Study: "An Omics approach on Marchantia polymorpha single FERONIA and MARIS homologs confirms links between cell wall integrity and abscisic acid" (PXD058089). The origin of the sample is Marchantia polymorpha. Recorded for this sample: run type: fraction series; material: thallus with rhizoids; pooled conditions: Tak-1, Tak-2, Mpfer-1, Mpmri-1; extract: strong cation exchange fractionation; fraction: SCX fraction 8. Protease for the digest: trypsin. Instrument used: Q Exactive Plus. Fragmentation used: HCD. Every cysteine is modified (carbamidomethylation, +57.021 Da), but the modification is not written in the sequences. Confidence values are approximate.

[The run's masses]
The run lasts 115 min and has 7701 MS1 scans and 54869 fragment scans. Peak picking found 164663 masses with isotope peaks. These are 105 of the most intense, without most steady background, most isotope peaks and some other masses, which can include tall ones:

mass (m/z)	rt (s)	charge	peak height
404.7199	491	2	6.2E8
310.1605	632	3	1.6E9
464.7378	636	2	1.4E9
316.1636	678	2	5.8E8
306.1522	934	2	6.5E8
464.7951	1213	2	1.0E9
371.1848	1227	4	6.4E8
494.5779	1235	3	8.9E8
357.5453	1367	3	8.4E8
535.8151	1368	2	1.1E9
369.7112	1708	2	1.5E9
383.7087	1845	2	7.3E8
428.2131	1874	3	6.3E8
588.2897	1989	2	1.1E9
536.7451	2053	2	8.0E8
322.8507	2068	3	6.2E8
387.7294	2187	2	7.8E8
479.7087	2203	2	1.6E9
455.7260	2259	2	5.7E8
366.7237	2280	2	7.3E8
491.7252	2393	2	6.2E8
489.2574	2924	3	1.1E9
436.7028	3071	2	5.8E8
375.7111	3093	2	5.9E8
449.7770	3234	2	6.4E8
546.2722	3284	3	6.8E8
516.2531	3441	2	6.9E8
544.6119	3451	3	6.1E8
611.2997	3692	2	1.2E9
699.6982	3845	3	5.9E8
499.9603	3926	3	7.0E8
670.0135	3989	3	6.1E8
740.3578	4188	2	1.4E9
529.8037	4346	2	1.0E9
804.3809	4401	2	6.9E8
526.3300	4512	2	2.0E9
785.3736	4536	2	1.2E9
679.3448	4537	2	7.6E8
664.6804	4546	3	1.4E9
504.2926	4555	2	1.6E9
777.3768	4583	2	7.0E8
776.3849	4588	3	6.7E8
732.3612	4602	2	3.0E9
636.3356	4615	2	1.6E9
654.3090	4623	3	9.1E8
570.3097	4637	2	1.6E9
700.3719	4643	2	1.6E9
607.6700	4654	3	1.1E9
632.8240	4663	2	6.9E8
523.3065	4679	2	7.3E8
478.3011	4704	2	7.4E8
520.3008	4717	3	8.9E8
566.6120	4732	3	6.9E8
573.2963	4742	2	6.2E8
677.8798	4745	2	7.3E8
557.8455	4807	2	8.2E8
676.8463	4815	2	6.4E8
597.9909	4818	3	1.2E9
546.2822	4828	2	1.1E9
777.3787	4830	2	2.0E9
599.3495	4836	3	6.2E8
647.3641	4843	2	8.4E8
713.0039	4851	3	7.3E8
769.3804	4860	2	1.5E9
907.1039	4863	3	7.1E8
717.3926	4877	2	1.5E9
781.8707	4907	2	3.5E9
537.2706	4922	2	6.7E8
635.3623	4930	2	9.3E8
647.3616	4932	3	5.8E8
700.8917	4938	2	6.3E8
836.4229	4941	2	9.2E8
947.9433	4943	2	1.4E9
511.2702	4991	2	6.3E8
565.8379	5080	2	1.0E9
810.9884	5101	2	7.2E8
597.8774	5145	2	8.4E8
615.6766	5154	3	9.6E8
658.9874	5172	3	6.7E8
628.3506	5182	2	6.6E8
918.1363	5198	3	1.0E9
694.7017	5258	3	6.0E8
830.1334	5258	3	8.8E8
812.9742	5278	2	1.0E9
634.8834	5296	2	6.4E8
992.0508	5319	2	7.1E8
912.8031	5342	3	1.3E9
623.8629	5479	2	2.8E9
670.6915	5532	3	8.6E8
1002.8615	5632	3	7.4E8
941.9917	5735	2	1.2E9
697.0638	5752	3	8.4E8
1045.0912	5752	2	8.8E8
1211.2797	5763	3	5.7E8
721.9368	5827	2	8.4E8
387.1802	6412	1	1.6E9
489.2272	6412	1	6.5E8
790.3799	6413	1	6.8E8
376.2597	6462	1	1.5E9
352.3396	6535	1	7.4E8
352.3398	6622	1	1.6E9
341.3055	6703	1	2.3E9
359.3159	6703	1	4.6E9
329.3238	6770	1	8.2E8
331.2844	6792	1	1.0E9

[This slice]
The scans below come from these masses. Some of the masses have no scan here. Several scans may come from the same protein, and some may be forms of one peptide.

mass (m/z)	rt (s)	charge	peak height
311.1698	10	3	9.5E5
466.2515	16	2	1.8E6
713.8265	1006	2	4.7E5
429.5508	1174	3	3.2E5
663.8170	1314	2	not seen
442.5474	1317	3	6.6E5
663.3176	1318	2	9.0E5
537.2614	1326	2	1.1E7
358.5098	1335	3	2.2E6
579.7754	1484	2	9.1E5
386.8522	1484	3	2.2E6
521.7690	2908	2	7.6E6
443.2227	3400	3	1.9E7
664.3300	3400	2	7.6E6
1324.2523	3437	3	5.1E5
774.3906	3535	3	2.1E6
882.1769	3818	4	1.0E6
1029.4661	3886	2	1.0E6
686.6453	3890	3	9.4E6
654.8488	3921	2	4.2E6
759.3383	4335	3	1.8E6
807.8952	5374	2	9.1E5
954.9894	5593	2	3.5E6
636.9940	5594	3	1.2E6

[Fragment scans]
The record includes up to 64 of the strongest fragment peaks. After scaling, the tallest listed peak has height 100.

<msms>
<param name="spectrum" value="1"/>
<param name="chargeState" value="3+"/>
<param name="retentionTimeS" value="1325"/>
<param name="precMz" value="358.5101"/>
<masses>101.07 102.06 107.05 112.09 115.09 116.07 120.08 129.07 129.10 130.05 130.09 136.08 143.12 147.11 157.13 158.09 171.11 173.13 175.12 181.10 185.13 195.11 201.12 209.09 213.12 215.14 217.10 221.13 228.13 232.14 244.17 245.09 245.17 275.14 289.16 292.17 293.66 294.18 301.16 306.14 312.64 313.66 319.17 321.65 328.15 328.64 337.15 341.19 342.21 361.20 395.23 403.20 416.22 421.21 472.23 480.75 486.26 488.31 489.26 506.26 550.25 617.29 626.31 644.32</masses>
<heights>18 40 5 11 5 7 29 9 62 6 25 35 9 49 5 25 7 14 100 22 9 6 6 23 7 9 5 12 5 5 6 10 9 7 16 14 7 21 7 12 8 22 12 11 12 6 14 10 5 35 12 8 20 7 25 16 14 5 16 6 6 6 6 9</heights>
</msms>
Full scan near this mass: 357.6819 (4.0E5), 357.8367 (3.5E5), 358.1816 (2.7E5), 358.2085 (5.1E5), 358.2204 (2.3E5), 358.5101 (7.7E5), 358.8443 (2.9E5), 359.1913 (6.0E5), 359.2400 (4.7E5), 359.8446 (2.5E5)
Marked peaks: imm(E) 102.06; imm(F) 120.08; y1-H2O 129.10; y1-NH3 130.09; imm(Y) 136.08; y1 147.11; b2-NH3 275.14; b2 292.17; y2 294.18; y3 395.23; b3-H2O 403.20; b3 421.21; y4-H2O 506.26; b4 550.25
Top hit: KYEEETFK
Est. probability: 0.99
From: Uncharacterized protein (AXG93_1864s1100, A0A176WR26)

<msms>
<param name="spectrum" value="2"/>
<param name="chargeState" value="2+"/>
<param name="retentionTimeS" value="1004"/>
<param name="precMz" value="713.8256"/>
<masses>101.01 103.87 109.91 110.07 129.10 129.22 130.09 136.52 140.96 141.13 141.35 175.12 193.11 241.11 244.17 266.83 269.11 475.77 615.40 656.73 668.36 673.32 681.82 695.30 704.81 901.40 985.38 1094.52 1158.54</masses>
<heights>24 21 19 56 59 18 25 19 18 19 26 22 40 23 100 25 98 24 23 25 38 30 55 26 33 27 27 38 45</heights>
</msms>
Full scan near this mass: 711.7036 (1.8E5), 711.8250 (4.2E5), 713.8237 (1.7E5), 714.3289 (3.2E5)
Marked peaks: imm(H) 110.07; y1-H2O 129.10; y1-NH3 130.09; a2 241.11; y2 244.17; b2 269.11; y6 668.36; p-H2O++ 704.81; b8 985.38; y10 1158.54
Top hit: HMSQM(+15.99)QPEPTPK
Est. probability: 0.80
Other candidates: none of these (confidence 0.20)
From: TOG domain-containing protein (Mp_4g01070, A0AAF6B522), if the peptide is right

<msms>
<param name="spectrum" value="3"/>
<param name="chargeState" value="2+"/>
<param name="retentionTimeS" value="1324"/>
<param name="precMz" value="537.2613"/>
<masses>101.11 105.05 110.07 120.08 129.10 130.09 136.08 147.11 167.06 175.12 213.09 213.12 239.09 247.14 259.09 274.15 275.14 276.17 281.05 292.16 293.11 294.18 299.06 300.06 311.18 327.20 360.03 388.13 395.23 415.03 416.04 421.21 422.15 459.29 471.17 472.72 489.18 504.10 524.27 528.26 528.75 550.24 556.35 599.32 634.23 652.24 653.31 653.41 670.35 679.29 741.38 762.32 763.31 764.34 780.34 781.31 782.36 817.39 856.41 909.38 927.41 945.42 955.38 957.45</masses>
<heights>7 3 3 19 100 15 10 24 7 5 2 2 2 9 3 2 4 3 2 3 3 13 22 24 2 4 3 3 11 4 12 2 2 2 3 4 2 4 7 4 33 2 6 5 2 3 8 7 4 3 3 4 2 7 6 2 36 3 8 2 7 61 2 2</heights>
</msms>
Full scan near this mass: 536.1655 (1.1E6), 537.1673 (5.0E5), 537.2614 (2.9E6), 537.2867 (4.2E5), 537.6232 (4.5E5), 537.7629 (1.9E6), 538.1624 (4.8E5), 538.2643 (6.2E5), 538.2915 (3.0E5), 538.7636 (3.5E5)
Same neutral mass as scan 1, at another charge and at about the same time. The peaks in common include scan 1's b2, b3, b4, y1, y2 and y3.
Marked peaks: a1 101.11; imm(F) 120.08; y1-H2O 129.10; y1-NH3 130.09; imm(Y) 136.08; y1 147.11; internal EE 259.09; b2-H2O 274.15; b2-NH3 275.14; y2-H2O 276.17; b2 292.16; internal YE 293.11; y2 294.18; internal EEE 388.13; y3 395.23; b3 421.21; internal YEE 422.15; internal EEET 489.18; y4 524.27; p-H2O++ 528.26; p-NH3++ 528.75; b4 550.24; y5 653.31; b5 679.29; b6-H2O 762.32; b6-NH3 763.31; y6-H2O 764.34; b6 780.34; y6 782.36; b7-H2O 909.38; b7 927.41; y7 945.42
Top hit: KYEEETFK
Est. probability: 0.99
From: Uncharacterized protein (AXG93_1864s1100, A0A176WR26)

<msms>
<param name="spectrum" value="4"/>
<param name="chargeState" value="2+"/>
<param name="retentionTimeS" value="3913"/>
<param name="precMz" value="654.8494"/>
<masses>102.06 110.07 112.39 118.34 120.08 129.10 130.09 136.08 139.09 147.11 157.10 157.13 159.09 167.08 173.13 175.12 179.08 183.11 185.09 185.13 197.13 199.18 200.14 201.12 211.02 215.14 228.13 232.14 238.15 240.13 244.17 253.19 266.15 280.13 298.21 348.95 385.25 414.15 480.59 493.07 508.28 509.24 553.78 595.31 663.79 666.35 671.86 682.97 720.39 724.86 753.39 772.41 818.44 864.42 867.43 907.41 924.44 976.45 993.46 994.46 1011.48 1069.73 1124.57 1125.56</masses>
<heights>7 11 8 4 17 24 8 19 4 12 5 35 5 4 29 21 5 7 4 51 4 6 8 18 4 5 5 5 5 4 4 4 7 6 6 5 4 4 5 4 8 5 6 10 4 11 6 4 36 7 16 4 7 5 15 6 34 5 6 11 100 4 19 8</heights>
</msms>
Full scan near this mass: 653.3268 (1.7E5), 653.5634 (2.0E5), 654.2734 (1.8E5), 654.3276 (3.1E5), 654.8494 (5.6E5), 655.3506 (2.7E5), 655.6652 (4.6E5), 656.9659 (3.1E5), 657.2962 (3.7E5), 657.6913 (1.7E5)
Marked peaks: imm(F) 120.08; a2 157.13; internal IS-CO 173.13; y1 175.12; internal IS-H2O 183.11; b2 185.13; internal IS 201.12; b3 298.21; b4 385.25; y4 508.28; y11-H2O++ 553.78; y5 595.31; y6 666.35; y7 753.39; y8 867.43; y9 924.44; y10-H2O 993.46; y10-NH3 994.46; y10 1011.48; y11 1124.57
Top hit: ALISGNSASSFVR
Est. probability: 0.99
From: TOG domain-containing protein (Mp_4g01070, A0AAF6B522)

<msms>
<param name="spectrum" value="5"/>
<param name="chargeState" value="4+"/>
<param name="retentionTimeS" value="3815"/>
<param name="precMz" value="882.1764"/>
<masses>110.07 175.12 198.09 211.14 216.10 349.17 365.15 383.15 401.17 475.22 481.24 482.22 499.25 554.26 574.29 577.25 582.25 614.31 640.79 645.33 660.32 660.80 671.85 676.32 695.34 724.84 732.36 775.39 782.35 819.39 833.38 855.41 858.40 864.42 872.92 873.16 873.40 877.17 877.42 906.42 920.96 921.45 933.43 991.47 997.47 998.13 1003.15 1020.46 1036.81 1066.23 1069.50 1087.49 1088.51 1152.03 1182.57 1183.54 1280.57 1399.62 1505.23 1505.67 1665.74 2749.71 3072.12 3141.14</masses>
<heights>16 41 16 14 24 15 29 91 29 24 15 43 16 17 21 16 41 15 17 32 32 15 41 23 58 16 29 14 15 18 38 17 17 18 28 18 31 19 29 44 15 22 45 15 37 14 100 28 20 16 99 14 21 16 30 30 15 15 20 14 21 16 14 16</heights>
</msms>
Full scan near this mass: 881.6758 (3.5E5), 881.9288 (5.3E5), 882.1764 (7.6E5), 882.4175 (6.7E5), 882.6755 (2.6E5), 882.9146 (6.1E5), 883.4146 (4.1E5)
Marked peaks: imm(H) 110.07; y1 175.12; b2-H2O 198.09; internal PI 211.14; b2 216.10; internal YSN 365.15; b4-NH3 401.17; y4 475.22; b5-H2O 499.25; y5 574.29; b6 614.31; y12++ 640.79; y6 645.33; y13-NH3++ 660.80; y7 732.36; y8 819.39; y17++ 833.38; b26+++ 864.42; p-H2O++++ 877.17; p-NH3++++ 877.42; b18-H2O++ 920.96; b18-NH3++ 921.45; y9 933.43; y30+++ 1003.15; y10 1020.46; y22++ 1087.49; y11 1183.54; y12 1280.57; y17 1665.74
Top hit: QSTTVPITASVHQAVSHNPSGSGPYSNSSAVNADR with an M+2 precursor
Est. probability: 0.85
Other candidates: none of these (confidence 0.15)
From: TOG domain-containing protein (Mp_4g01070, A0AAF6B522)

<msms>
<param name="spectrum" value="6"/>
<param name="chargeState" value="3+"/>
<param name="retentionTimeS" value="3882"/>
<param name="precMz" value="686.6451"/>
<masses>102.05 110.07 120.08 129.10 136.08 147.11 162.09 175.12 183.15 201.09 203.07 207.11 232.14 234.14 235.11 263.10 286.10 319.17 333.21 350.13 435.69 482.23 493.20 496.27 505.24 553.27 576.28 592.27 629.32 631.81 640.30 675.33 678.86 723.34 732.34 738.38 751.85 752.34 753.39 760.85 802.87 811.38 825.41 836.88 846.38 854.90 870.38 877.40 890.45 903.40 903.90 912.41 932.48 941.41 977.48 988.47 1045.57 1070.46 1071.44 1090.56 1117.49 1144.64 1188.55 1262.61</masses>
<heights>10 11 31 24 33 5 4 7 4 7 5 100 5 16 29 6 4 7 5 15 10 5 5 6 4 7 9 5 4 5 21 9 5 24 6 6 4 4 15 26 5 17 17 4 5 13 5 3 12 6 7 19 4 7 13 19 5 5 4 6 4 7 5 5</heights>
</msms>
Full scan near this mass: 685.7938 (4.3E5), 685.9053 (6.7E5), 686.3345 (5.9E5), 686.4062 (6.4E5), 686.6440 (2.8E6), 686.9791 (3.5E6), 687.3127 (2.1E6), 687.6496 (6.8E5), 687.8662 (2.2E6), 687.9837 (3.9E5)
Marked peaks: imm(H) 110.07; imm(F) 120.08; imm(Y) 136.08; y1 175.12; internal DS 203.07; a2 207.11; y2 232.14; b2 235.11; internal FD 263.10; y3 319.17; b3 350.13; y4 482.23; y5 553.27; y12++ 631.81; y6 640.30; y13++ 675.33; y14-H2O++ 723.34; y14++ 732.34; y15-H2O++ 751.85; y15-NH3++ 752.34; y7 753.39; y15++ 760.85; y16-NH3++ 802.87; y16++ 811.38; y17-NH3++ 846.38; y17++ 854.90; b17++ 870.38; y8 890.45; y18-H2O++ 903.40; y18-NH3++ 903.90; y18++ 912.41; y9 977.48; y10 1090.56; y11-NH3 1188.55; y12 1262.61
Top hit: SFDSTGNSGDLSHLSAYSGR
Est. probability: 0.99
From: TOG domain-containing protein (Mp_4g01070, A0AAF6B522)

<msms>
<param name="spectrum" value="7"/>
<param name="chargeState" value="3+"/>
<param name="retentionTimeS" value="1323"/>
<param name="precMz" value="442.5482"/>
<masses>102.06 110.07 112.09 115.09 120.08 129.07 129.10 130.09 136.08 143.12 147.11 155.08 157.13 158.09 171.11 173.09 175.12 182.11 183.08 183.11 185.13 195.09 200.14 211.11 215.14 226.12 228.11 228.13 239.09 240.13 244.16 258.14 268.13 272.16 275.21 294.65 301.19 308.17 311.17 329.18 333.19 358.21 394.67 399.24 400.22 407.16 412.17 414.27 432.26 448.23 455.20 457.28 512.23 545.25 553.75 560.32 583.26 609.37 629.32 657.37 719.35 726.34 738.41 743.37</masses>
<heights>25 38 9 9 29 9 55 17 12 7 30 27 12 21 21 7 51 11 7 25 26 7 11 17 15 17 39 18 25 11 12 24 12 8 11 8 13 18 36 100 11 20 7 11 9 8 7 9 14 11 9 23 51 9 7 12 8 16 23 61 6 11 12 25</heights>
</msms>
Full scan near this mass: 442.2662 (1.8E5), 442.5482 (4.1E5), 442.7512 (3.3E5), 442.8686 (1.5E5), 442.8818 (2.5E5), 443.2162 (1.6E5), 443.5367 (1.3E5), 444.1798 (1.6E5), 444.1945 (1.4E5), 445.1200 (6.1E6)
Marked peaks: imm(H) 110.07; y1-H2O 129.10; y1-NH3 130.09; y1 147.11; b2 195.09; b4++ 228.11; y2 244.16; y3 301.19; b3 308.17; internal VGGP 311.17; y4 358.21; b5-CH4SO 448.23; b4 455.20; y5 457.28; b5 512.23; b6 583.26; y7 629.32; y8-NH3 726.34; y8 743.37
Top hit: HGLM(+15.99)GANGDVGGPK
Est. probability: 0.99
From: TOG domain-containing protein (Mp_4g01070, A0AAF6B522)
Probably mixed in: LNPQVASR [z=2] - y1 175.12; b2 228.13; y3 333.19; y4 432.26; y5 560.32; y6 657.37

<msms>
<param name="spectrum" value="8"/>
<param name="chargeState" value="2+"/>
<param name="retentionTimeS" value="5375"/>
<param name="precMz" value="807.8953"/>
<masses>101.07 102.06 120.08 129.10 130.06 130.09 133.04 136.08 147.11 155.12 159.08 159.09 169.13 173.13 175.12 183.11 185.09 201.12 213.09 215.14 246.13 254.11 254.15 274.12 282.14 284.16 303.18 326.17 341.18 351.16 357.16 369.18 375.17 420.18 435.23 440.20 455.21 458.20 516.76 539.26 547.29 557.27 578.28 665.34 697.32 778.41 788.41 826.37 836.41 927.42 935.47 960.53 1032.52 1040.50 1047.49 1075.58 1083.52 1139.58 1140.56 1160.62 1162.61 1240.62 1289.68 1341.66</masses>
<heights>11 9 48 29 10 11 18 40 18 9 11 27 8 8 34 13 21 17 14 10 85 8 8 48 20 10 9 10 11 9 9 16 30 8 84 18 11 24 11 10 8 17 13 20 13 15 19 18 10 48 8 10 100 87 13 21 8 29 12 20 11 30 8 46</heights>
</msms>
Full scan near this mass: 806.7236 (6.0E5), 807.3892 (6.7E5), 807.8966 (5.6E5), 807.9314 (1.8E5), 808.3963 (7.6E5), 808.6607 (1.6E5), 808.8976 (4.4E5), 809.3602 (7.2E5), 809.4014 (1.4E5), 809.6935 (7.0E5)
Marked peaks: imm(E) 102.06; imm(F) 120.08; a1 133.04; imm(Y) 136.08; internal TV-CO 173.13; y1 175.12; internal TV-H2O 183.11; internal DP-CO 185.09; internal TV 201.12; internal DP 213.09; internal LT 215.14; a2 246.13; b2 274.12; b3-H2O 357.16; b3 375.17; y3 435.23; b4-H2O 458.20; b5-H2O 557.27; y5 697.32; y6 826.37; y7 927.42; y8 1040.50; y9 1139.58; y10 1240.62; y11 1341.66
Top hit: CLTTVLTEFDPYR
Est. probability: 0.99
From: TOG domain-containing protein (Mp_4g01070, A0AAF6B522)

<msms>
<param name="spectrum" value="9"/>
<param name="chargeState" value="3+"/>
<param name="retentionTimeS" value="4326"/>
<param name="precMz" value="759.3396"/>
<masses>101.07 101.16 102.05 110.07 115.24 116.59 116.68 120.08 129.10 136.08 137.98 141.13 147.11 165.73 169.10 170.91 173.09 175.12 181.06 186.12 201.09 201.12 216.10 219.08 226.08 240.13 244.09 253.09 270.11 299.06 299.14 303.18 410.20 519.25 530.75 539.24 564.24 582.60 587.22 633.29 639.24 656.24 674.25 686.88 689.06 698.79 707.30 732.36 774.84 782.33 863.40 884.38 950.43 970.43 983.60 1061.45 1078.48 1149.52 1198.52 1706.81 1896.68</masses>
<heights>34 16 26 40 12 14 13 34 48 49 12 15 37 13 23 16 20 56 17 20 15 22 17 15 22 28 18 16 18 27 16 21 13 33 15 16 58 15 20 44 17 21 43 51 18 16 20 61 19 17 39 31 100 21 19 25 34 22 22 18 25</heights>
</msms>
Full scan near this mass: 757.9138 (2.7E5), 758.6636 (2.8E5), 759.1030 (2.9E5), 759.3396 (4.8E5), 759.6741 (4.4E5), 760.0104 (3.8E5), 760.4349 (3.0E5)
Marked peaks: imm(Q) 101.07; imm(E) 102.05; imm(H) 110.07; imm(Y) 136.08; internal EA-CO 173.09; y1 175.12; internal EA 201.09; internal QS 216.10; internal SM 219.08; internal NE-H2O 226.08; internal NE 244.09; b2 253.09; y2 303.18; y4 519.25; y9-H2O++ 530.75; b10++ 564.24; b5 587.22; y5 633.29; b6-H2O 656.24; b6 674.25; b13-NH3++ 698.79; b13++ 707.30; y6 732.36; y7 863.40; b8 884.38; y8 950.43; y9-NH3 1061.45; y9 1078.48; y10 1149.52; b11 1198.52
Top hit: HDYGNSPLNEAQSMVNSEQR
Est. probability: 0.99
From: TOG domain-containing protein (Mp_4g01070, A0AAF6B522)

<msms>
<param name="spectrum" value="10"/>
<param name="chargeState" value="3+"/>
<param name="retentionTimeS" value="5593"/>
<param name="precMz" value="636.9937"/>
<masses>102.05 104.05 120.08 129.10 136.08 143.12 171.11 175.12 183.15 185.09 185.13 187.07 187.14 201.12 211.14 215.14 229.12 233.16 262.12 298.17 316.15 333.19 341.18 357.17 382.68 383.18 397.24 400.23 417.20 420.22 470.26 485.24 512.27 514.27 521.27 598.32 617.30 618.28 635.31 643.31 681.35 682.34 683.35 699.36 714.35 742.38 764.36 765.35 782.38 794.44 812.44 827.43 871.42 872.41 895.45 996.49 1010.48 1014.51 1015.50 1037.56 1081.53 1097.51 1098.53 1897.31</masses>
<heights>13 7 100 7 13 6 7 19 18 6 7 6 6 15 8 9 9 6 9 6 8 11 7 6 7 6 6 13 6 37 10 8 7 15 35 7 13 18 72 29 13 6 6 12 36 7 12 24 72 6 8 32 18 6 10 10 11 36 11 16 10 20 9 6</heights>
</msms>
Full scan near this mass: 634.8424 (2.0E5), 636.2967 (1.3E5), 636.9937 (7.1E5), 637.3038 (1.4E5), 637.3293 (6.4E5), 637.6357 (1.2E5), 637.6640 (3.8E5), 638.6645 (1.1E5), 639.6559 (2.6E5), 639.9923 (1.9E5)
Marked peaks: imm(F) 120.08; a2 143.12; b2 171.11; y1 175.12; internal DA 187.07; internal TL-CO 187.14; internal LS 201.12; internal TL 215.14; internal LD 229.12; internal FN 262.12; internal LSD 316.15; y3 333.19; internal GLDA 357.17; y7-H2O++ 382.68; y7-NH3++ 383.18; internal TLSD 417.20; y4 420.22; b5 470.26; y5 521.27; b6 598.32; y6-H2O 617.30; y6-NH3 618.28; y6 635.31; b7-H2O 681.35; b7-NH3 682.34; b7 699.36; y7-H2O 764.36; y7-NH3 765.35; y7 782.38; b8-H2O 794.44; b8 812.44; y8 895.45; b10-H2O 996.49; y9 1010.48; b10 1014.51; y10 1097.51
Top hit: LGLDAQTLSDIFNTSSAR
Est. probability: 0.99
From: 3-hydroxyisobutyrate dehydrogenase (AXG93_4762s1080, A0A176W1F7)

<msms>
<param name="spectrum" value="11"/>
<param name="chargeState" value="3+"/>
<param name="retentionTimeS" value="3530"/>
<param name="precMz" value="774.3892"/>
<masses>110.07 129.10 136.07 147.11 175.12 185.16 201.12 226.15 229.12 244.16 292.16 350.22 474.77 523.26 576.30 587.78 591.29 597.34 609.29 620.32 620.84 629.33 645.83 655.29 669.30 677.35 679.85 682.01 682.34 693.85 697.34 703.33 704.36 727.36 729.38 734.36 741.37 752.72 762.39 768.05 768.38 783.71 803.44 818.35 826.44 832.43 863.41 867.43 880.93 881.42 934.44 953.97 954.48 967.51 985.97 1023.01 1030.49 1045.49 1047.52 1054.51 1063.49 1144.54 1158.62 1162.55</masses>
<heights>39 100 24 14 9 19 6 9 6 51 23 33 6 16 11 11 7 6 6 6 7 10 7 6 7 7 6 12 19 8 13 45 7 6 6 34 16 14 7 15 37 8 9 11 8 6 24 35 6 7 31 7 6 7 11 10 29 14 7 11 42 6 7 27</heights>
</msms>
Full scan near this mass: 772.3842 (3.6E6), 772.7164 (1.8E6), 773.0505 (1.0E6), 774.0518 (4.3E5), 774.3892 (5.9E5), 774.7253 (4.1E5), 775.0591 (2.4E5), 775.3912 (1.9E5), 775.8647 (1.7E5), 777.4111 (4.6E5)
Marked peaks: no assignments
Top hit: no peptide assigned

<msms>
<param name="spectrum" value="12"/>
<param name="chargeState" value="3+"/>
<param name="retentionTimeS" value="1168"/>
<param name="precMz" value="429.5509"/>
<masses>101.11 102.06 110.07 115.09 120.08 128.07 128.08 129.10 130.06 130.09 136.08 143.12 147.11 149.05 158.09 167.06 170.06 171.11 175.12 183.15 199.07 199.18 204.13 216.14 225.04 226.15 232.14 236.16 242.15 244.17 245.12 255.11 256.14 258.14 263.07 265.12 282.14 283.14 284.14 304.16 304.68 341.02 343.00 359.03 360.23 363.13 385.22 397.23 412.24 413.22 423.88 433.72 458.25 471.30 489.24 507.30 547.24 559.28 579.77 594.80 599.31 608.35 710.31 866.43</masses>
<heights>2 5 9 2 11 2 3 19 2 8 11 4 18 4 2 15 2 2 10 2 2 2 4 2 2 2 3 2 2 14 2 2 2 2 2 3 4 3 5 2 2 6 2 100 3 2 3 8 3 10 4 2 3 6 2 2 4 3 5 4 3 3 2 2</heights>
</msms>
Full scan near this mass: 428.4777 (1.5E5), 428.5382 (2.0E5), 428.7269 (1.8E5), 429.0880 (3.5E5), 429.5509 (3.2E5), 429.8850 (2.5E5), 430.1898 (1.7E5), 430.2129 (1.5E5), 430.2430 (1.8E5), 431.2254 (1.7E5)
Relative to scan 1, the neutral mass is about 213.12 Da heavier. Moved by the same mass: scan 1's y1 to 360.23 (y3 here), y2 to 507.30 (y4 here), y3 to 608.35 (y5 here).
Marked peaks: a1 101.11; imm(E) 102.06; imm(F) 120.08; imm(Y) 136.08; y1-NH3 158.09; y1 175.12; y2 232.14; y5++ 304.68; y3 360.23; p-NH3+++ 423.88; y7++ 433.72; y8-H2O++ 489.24; y4 507.30; y9++ 579.77; y5 608.35; y7 866.43
Top hit: KYEEETFKGR
Est. probability: 0.99
From: Uncharacterized protein (AXG93_1864s1100, A0A176WR26)

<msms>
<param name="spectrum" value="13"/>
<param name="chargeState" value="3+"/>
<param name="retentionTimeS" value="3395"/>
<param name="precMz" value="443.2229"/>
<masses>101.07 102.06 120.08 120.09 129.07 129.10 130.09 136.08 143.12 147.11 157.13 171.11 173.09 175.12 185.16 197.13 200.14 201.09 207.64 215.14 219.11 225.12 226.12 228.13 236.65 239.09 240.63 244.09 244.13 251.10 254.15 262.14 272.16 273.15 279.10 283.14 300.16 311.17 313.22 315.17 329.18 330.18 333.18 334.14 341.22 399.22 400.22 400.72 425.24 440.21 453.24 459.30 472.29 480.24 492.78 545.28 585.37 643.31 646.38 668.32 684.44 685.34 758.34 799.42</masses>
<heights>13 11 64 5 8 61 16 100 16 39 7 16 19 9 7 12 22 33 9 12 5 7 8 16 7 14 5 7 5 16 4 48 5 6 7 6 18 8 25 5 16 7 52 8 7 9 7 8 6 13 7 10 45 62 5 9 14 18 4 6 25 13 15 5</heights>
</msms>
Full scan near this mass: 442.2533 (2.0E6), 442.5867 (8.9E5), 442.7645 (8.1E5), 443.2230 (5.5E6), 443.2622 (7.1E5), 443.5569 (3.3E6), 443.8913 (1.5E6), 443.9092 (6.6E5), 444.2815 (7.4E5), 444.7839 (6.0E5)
Marked peaks: imm(Q) 101.07; imm(E) 102.06; imm(F) 120.08; y1-H2O 129.10; y1-NH3 130.09; imm(Y) 136.08; y1 147.11; b2 200.14; internal FA 219.11; y4++ 240.63; internal QD 244.09; y2-H2O 244.13; internal DY-CO 251.10; y2 262.14; internal DY 279.10; b3-H2O 311.17; y3-H2O 315.17; b3 329.18; y3 333.18; internal FAD 334.14; b4-NH3 425.24; y4 480.24; y5 643.31; b6-NH3 668.32; y6 758.34
Top hit: AKELQDYFADK
Est. probability: 0.99
From: Uncharacterized protein (AXG93_1864s1100, A0A176WR26)

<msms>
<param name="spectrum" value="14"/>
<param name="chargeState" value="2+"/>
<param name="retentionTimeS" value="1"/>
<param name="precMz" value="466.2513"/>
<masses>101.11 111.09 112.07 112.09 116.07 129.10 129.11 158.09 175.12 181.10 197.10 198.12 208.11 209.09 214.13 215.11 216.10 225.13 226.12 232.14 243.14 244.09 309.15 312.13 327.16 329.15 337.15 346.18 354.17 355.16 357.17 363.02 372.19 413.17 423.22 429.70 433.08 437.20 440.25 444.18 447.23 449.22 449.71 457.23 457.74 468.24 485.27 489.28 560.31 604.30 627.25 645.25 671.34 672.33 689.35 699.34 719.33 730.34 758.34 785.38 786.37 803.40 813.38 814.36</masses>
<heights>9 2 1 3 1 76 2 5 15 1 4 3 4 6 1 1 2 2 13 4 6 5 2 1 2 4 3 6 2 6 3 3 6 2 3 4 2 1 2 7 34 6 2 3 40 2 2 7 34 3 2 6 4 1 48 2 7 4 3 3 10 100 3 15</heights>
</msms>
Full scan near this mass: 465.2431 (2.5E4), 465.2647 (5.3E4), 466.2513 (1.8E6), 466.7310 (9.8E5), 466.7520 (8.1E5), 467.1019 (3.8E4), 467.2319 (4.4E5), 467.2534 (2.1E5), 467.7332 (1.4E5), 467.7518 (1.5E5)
Marked peaks: a1 101.11; imm(R-NH3) 112.09; y1-NH3 158.09; y1 175.12; y2-H2O 214.13; y2-NH3 215.11; internal TN 216.10; b2-H2O 225.13; b2-NH3 226.12; y2 232.14; b2 243.14; internal NE 244.09; y3-NH3 329.15; y3 346.18; b3-H2O 354.17; b3-NH3 355.16; internal NEI 357.17; b3 372.19; y4 447.23; p-NH3++ 457.74; b4-NH3 468.24; b4 485.27; y5 560.31; y6-H2O 671.34; y6-NH3 672.33; y6 689.35; y7-NH3 786.37; y7 803.40
Top hit: KNEITNGR
Est. probability: 0.99
From: Uncharacterized protein (AXG93_1864s1100, A0A176WR26)

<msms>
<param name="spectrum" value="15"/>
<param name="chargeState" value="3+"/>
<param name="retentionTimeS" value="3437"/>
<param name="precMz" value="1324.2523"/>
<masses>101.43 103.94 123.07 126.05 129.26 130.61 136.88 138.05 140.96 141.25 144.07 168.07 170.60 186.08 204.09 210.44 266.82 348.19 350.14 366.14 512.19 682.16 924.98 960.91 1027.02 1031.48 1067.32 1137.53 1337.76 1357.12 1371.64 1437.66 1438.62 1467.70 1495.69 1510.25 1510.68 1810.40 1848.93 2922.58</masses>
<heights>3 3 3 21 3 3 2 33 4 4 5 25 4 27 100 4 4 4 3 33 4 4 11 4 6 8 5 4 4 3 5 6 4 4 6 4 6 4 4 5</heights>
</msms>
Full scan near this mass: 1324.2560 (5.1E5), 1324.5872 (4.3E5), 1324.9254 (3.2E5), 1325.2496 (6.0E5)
Marked peaks: no assignments
Top hit: unidentified

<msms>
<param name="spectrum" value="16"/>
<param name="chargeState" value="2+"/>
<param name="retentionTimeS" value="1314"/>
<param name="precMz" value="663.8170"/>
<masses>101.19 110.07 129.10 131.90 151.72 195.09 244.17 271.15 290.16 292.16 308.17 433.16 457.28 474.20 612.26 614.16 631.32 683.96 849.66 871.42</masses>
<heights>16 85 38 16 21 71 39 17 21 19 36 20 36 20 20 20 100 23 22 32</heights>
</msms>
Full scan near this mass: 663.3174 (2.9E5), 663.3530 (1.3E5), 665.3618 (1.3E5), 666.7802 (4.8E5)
Marked peaks: imm(H) 110.07; y1-H2O 129.10; b2 195.09; y2 244.17; b3-H2O 290.16; b3 308.17; y5 457.28; p-CH4SO++ 631.32
Top hit: HGLM(+15.99)GANGDVGGPK with an M+1 precursor
Est. probability: 0.90
From: TOG domain-containing protein (Mp_4g01070, A0AAF6B522)

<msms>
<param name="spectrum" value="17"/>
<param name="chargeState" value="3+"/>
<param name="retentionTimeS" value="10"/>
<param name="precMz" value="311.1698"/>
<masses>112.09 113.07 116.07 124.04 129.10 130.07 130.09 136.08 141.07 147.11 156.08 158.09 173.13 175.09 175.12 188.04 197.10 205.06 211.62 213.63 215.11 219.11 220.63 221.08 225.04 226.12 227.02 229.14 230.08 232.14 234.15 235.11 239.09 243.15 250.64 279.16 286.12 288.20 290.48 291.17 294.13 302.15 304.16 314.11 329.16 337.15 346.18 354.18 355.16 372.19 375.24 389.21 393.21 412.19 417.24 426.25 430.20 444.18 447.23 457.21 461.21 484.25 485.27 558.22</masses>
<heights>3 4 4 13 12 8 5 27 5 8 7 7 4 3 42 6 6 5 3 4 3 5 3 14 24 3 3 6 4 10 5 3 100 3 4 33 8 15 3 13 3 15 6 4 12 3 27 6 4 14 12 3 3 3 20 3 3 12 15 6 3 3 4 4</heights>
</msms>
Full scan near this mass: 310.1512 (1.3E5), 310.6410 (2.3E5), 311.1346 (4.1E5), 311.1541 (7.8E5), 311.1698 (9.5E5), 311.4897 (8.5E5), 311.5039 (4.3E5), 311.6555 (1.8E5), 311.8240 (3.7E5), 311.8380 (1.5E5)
Same neutral mass as scan 14, in a different charge state and at about the same time. Recurring here: scan 14's b2, b3, b4, y1, y2, y3 and y4.
Marked peaks: imm(R-NH3) 112.09; b2-H2O++ 113.07; y1-NH3 158.09; y1 175.12; y2-NH3 215.11; b2-NH3 226.12; y2 232.14; b2 243.15; y3-NH3 329.16; y3 346.18; b3-H2O 354.18; b3-NH3 355.16; b3 372.19; y4-NH3 430.20; y4 447.23; b4 485.27
Top hit: KNEITNGR
Est. probability: 0.99
From: Uncharacterized protein (AXG93_1864s1100, A0A176WR26)

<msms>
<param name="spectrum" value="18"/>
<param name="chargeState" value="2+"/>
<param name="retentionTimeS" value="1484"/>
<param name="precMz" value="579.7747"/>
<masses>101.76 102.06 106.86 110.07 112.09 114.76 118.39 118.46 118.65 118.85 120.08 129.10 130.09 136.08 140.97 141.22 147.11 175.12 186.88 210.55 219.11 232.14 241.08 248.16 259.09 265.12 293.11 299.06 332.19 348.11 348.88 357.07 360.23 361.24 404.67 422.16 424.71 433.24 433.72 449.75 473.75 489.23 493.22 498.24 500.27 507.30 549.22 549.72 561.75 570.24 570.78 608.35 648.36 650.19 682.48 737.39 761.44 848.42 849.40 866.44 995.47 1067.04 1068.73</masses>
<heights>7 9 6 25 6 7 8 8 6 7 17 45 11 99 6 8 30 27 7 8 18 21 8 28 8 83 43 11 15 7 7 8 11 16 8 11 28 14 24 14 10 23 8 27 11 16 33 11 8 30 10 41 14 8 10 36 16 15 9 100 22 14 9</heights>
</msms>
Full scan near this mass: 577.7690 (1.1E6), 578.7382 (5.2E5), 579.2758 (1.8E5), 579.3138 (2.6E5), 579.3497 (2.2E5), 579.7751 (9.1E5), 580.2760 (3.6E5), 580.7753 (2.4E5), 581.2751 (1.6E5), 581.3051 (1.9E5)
Relative to scan 12, the neutral mass is about 128.10 Da lighter. The peaks in common include that scan's y1, y2, y3, y4, y5, y7 and y7++.
Marked peaks: imm(E) 102.06; imm(R-NH3) 112.09; imm(F) 120.08; imm(Y) 136.08; y1 175.12; y2 232.14; internal EE-H2O 241.08; internal EE 259.09; a2 265.12; b2 293.11; y3 360.23; b3 422.16; y7-H2O++ 424.71; y7++ 433.72; y8-H2O++ 489.23; y8++ 498.24; y4 507.30; y5 608.35; y6 737.39; y7-H2O 848.42; y7-NH3 849.40; y7 866.44; y8 995.47
Top hit: YEEETFKGR
Est. probability: 0.99
From: Uncharacterized protein (AXG93_1864s1100, A0A176WR26)

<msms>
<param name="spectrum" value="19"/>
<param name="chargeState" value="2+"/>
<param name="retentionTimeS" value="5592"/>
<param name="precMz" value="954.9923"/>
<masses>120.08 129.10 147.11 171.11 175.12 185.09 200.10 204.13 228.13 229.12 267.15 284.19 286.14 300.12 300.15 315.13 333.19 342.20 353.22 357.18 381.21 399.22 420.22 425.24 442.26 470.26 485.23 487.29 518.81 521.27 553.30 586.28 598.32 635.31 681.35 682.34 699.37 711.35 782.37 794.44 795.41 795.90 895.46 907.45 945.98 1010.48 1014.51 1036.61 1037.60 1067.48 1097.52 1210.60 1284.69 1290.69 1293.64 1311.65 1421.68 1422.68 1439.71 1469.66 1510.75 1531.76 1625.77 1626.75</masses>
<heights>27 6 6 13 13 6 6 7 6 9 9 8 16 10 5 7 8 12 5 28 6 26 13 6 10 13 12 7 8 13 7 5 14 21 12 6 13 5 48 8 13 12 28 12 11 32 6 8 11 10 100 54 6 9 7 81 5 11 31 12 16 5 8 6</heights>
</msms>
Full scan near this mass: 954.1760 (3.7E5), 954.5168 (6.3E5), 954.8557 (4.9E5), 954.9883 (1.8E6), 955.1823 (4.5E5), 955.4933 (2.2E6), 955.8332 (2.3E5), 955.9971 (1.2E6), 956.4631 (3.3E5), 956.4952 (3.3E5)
Same neutral mass as scan 10, at another charge and at about the same time. Shared peaks include scan 10's y3, y4, y5, y6, y7, y8, y9 and y10.
Marked peaks: imm(F) 120.08; b2 171.11; y1 175.12; internal AQ 200.10; internal LD 229.12; b3 284.19; internal GLD 286.14; internal LDA 300.15; internal DAQ 315.13; y3 333.19; internal GLDA 357.18; b4-H2O 381.21; b4 399.22; y4 420.22; a5 442.26; b5 470.26; y5 521.27; b6 598.32; y6 635.31; b7-H2O 681.35; b7-NH3 682.34; b7 699.37; y13-H2O++ 711.35; y7 782.37; b8-H2O 794.44; y8 895.46; p-H2O++ 945.98; y9 1010.48; b10 1014.51; y10 1097.52; y11 1210.60; y12-H2O 1293.64; y12 1311.65; y13-NH3 1422.68; y13 1439.71; y14 1510.75; y15 1625.77
Top hit: LGLDAQTLSDIFNTSSAR
Est. probability: 0.90
From: 3-hydroxyisobutyrate dehydrogenase (AXG93_4762s1080, A0A176W1F7)

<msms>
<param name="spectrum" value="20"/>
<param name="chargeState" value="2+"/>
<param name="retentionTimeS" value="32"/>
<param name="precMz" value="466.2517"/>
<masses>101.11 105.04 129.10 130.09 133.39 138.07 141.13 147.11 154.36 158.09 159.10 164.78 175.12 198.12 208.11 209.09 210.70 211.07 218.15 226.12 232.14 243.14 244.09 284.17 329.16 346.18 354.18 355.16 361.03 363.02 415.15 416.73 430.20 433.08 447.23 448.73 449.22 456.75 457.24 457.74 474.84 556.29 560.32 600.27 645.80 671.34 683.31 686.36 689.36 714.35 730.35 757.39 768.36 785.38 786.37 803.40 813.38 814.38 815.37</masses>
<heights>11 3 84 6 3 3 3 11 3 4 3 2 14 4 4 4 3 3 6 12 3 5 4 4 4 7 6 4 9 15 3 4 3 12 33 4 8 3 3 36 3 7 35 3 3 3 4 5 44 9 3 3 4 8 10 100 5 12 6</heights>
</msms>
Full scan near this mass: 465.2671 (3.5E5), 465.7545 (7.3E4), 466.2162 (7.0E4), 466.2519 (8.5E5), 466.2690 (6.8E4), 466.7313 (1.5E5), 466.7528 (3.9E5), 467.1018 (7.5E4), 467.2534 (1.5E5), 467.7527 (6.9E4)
The same precursor as scan 14. Recurring here: that scan's b2, y1, y2, y3, y4, y5, y6 and y7.
Marked peaks: a1 101.11; y1-NH3 158.09; y1 175.12; b2-NH3 226.12; y2 232.14; b2 243.14; internal NE 244.09; y3-NH3 329.16; y3 346.18; b3-H2O 354.18; b3-NH3 355.16; y4-NH3 430.20; y4 447.23; p-H2O++ 457.24; p-NH3++ 457.74; y5 560.32; y6 689.36; b7 757.39; y7-H2O 785.38; y7-NH3 786.37; y7 803.40
Top hit: KNEITNGR
Est. probability: 0.99
From: Uncharacterized protein (AXG93_1864s1100, A0A176WR26)

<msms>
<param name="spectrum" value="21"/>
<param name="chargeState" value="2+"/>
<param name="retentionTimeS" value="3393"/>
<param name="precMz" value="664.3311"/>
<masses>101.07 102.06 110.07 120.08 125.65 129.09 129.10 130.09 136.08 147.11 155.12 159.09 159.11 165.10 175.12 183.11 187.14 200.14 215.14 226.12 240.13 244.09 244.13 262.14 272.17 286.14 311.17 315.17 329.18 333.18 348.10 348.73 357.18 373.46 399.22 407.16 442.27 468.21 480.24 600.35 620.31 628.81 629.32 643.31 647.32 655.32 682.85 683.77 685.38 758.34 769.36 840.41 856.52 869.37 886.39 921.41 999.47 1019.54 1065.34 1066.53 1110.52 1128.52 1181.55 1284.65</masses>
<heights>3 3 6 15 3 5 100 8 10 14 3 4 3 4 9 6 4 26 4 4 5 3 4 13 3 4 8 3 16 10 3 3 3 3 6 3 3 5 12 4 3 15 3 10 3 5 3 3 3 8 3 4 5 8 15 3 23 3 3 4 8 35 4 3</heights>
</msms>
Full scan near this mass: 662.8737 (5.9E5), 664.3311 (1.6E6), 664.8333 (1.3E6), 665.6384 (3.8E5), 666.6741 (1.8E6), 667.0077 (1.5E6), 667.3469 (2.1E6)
The same neutral mass as scan 13, at another charge and at about the same time. Shared peaks include that scan's b2, b3, y1, y2, y3, y4, y5 and y6.
Marked peaks: imm(Q) 101.07; imm(E) 102.06; imm(F) 120.08; y1-H2O 129.10; y1-NH3 130.09; imm(Y) 136.08; y1 147.11; b2-NH3 183.11; b2 200.14; internal QD 244.09; y2-H2O 244.13; y2 262.14; b3-H2O 311.17; y3-H2O 315.17; b3 329.18; y3 333.18; internal LQD 357.18; internal QDY 407.16; b4 442.27; y4 480.24; y10++ 628.81; y5 643.31; p-H2O++ 655.32; y6 758.34; y7-NH3 869.37; y7 886.39; y8 999.47; b9 1066.53; y9-H2O 1110.52; y9 1128.52; b10 1181.55
Top hit: AKELQDYFADK
Est. probability: 0.99
From: Uncharacterized protein (AXG93_1864s1100, A0A176WR26)

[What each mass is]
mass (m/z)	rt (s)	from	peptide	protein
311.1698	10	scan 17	KNEITNGR	Uncharacterized protein (A0A176WR26)
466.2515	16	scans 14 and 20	KNEITNGR	Uncharacterized protein (A0A176WR26)
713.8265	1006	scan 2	HMSQM(+15.99)QPEPTPK (uncertain)	TOG domain-containing protein (A0AAF6B522), if the peptide is right
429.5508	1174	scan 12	KYEEETFKGR	Uncharacterized protein (A0A176WR26)
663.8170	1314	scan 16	HGLM(+15.99)GANGDVGGPK with an M+1 precursor	TOG domain-containing protein (A0AAF6B522)
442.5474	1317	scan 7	HGLM(+15.99)GANGDVGGPK	TOG domain-containing protein (A0AAF6B522)
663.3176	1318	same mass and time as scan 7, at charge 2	HGLM(+15.99)GANGDVGGPK	TOG domain-containing protein (A0AAF6B522)
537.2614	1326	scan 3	KYEEETFK	Uncharacterized protein (A0A176WR26)
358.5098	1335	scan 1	KYEEETFK	Uncharacterized protein (A0A176WR26)
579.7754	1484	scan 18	YEEETFKGR	Uncharacterized protein (A0A176WR26)
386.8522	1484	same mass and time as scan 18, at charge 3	YEEETFKGR	Uncharacterized protein (A0A176WR26)
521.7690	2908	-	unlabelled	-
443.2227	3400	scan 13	AKELQDYFADK	Uncharacterized protein (A0A176WR26)
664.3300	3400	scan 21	AKELQDYFADK	Uncharacterized protein (A0A176WR26)
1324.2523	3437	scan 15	unlabelled	-
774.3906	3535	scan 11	unlabelled	-
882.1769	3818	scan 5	QSTTVPITASVHQAVSHNPSGSGPYSNSSAVNADR with an M+2 precursor	TOG domain-containing protein (A0AAF6B522)
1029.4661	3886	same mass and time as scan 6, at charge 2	SFDSTGNSGDLSHLSAYSGR	TOG domain-containing protein (A0AAF6B522)
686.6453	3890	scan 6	SFDSTGNSGDLSHLSAYSGR	TOG domain-containing protein (A0AAF6B522)
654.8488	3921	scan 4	ALISGNSASSFVR	TOG domain-containing protein (A0AAF6B522)
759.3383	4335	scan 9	HDYGNSPLNEAQSMVNSEQR	TOG domain-containing protein (A0AAF6B522)
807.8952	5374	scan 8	CLTTVLTEFDPYR	TOG domain-containing protein (A0AAF6B522)
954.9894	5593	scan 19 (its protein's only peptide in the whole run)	LGLDAQTLSDIFNTSSAR	3-hydroxyisobutyrate dehydrogenase (A0A176W1F7) (rests on one peptide)
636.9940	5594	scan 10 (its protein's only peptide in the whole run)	LGLDAQTLSDIFNTSSAR	3-hydroxyisobutyrate dehydrogenase (A0A176W1F7) (rests on one peptide)

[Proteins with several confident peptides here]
- Scans 1, 3, 12, 13, 14, 17, 18, 20 and 21: 5 peptides of Uncharacterized protein (AXG93_1864s1100, A0A176WR26). These scans cover residues 82-102 and 109-116 of its 230 residues.
- Scans 4, 5, 6, 7, 8, 9 and 16: 6 peptides of TOG domain-containing protein (Mp_4g01070, A0AAF6B522). These scans cover residues 544-578, 686-698, 780-793, 1189-1208, 1267-1286 and 1439-1451 of its 1564 residues. Scan 2 may belong here too.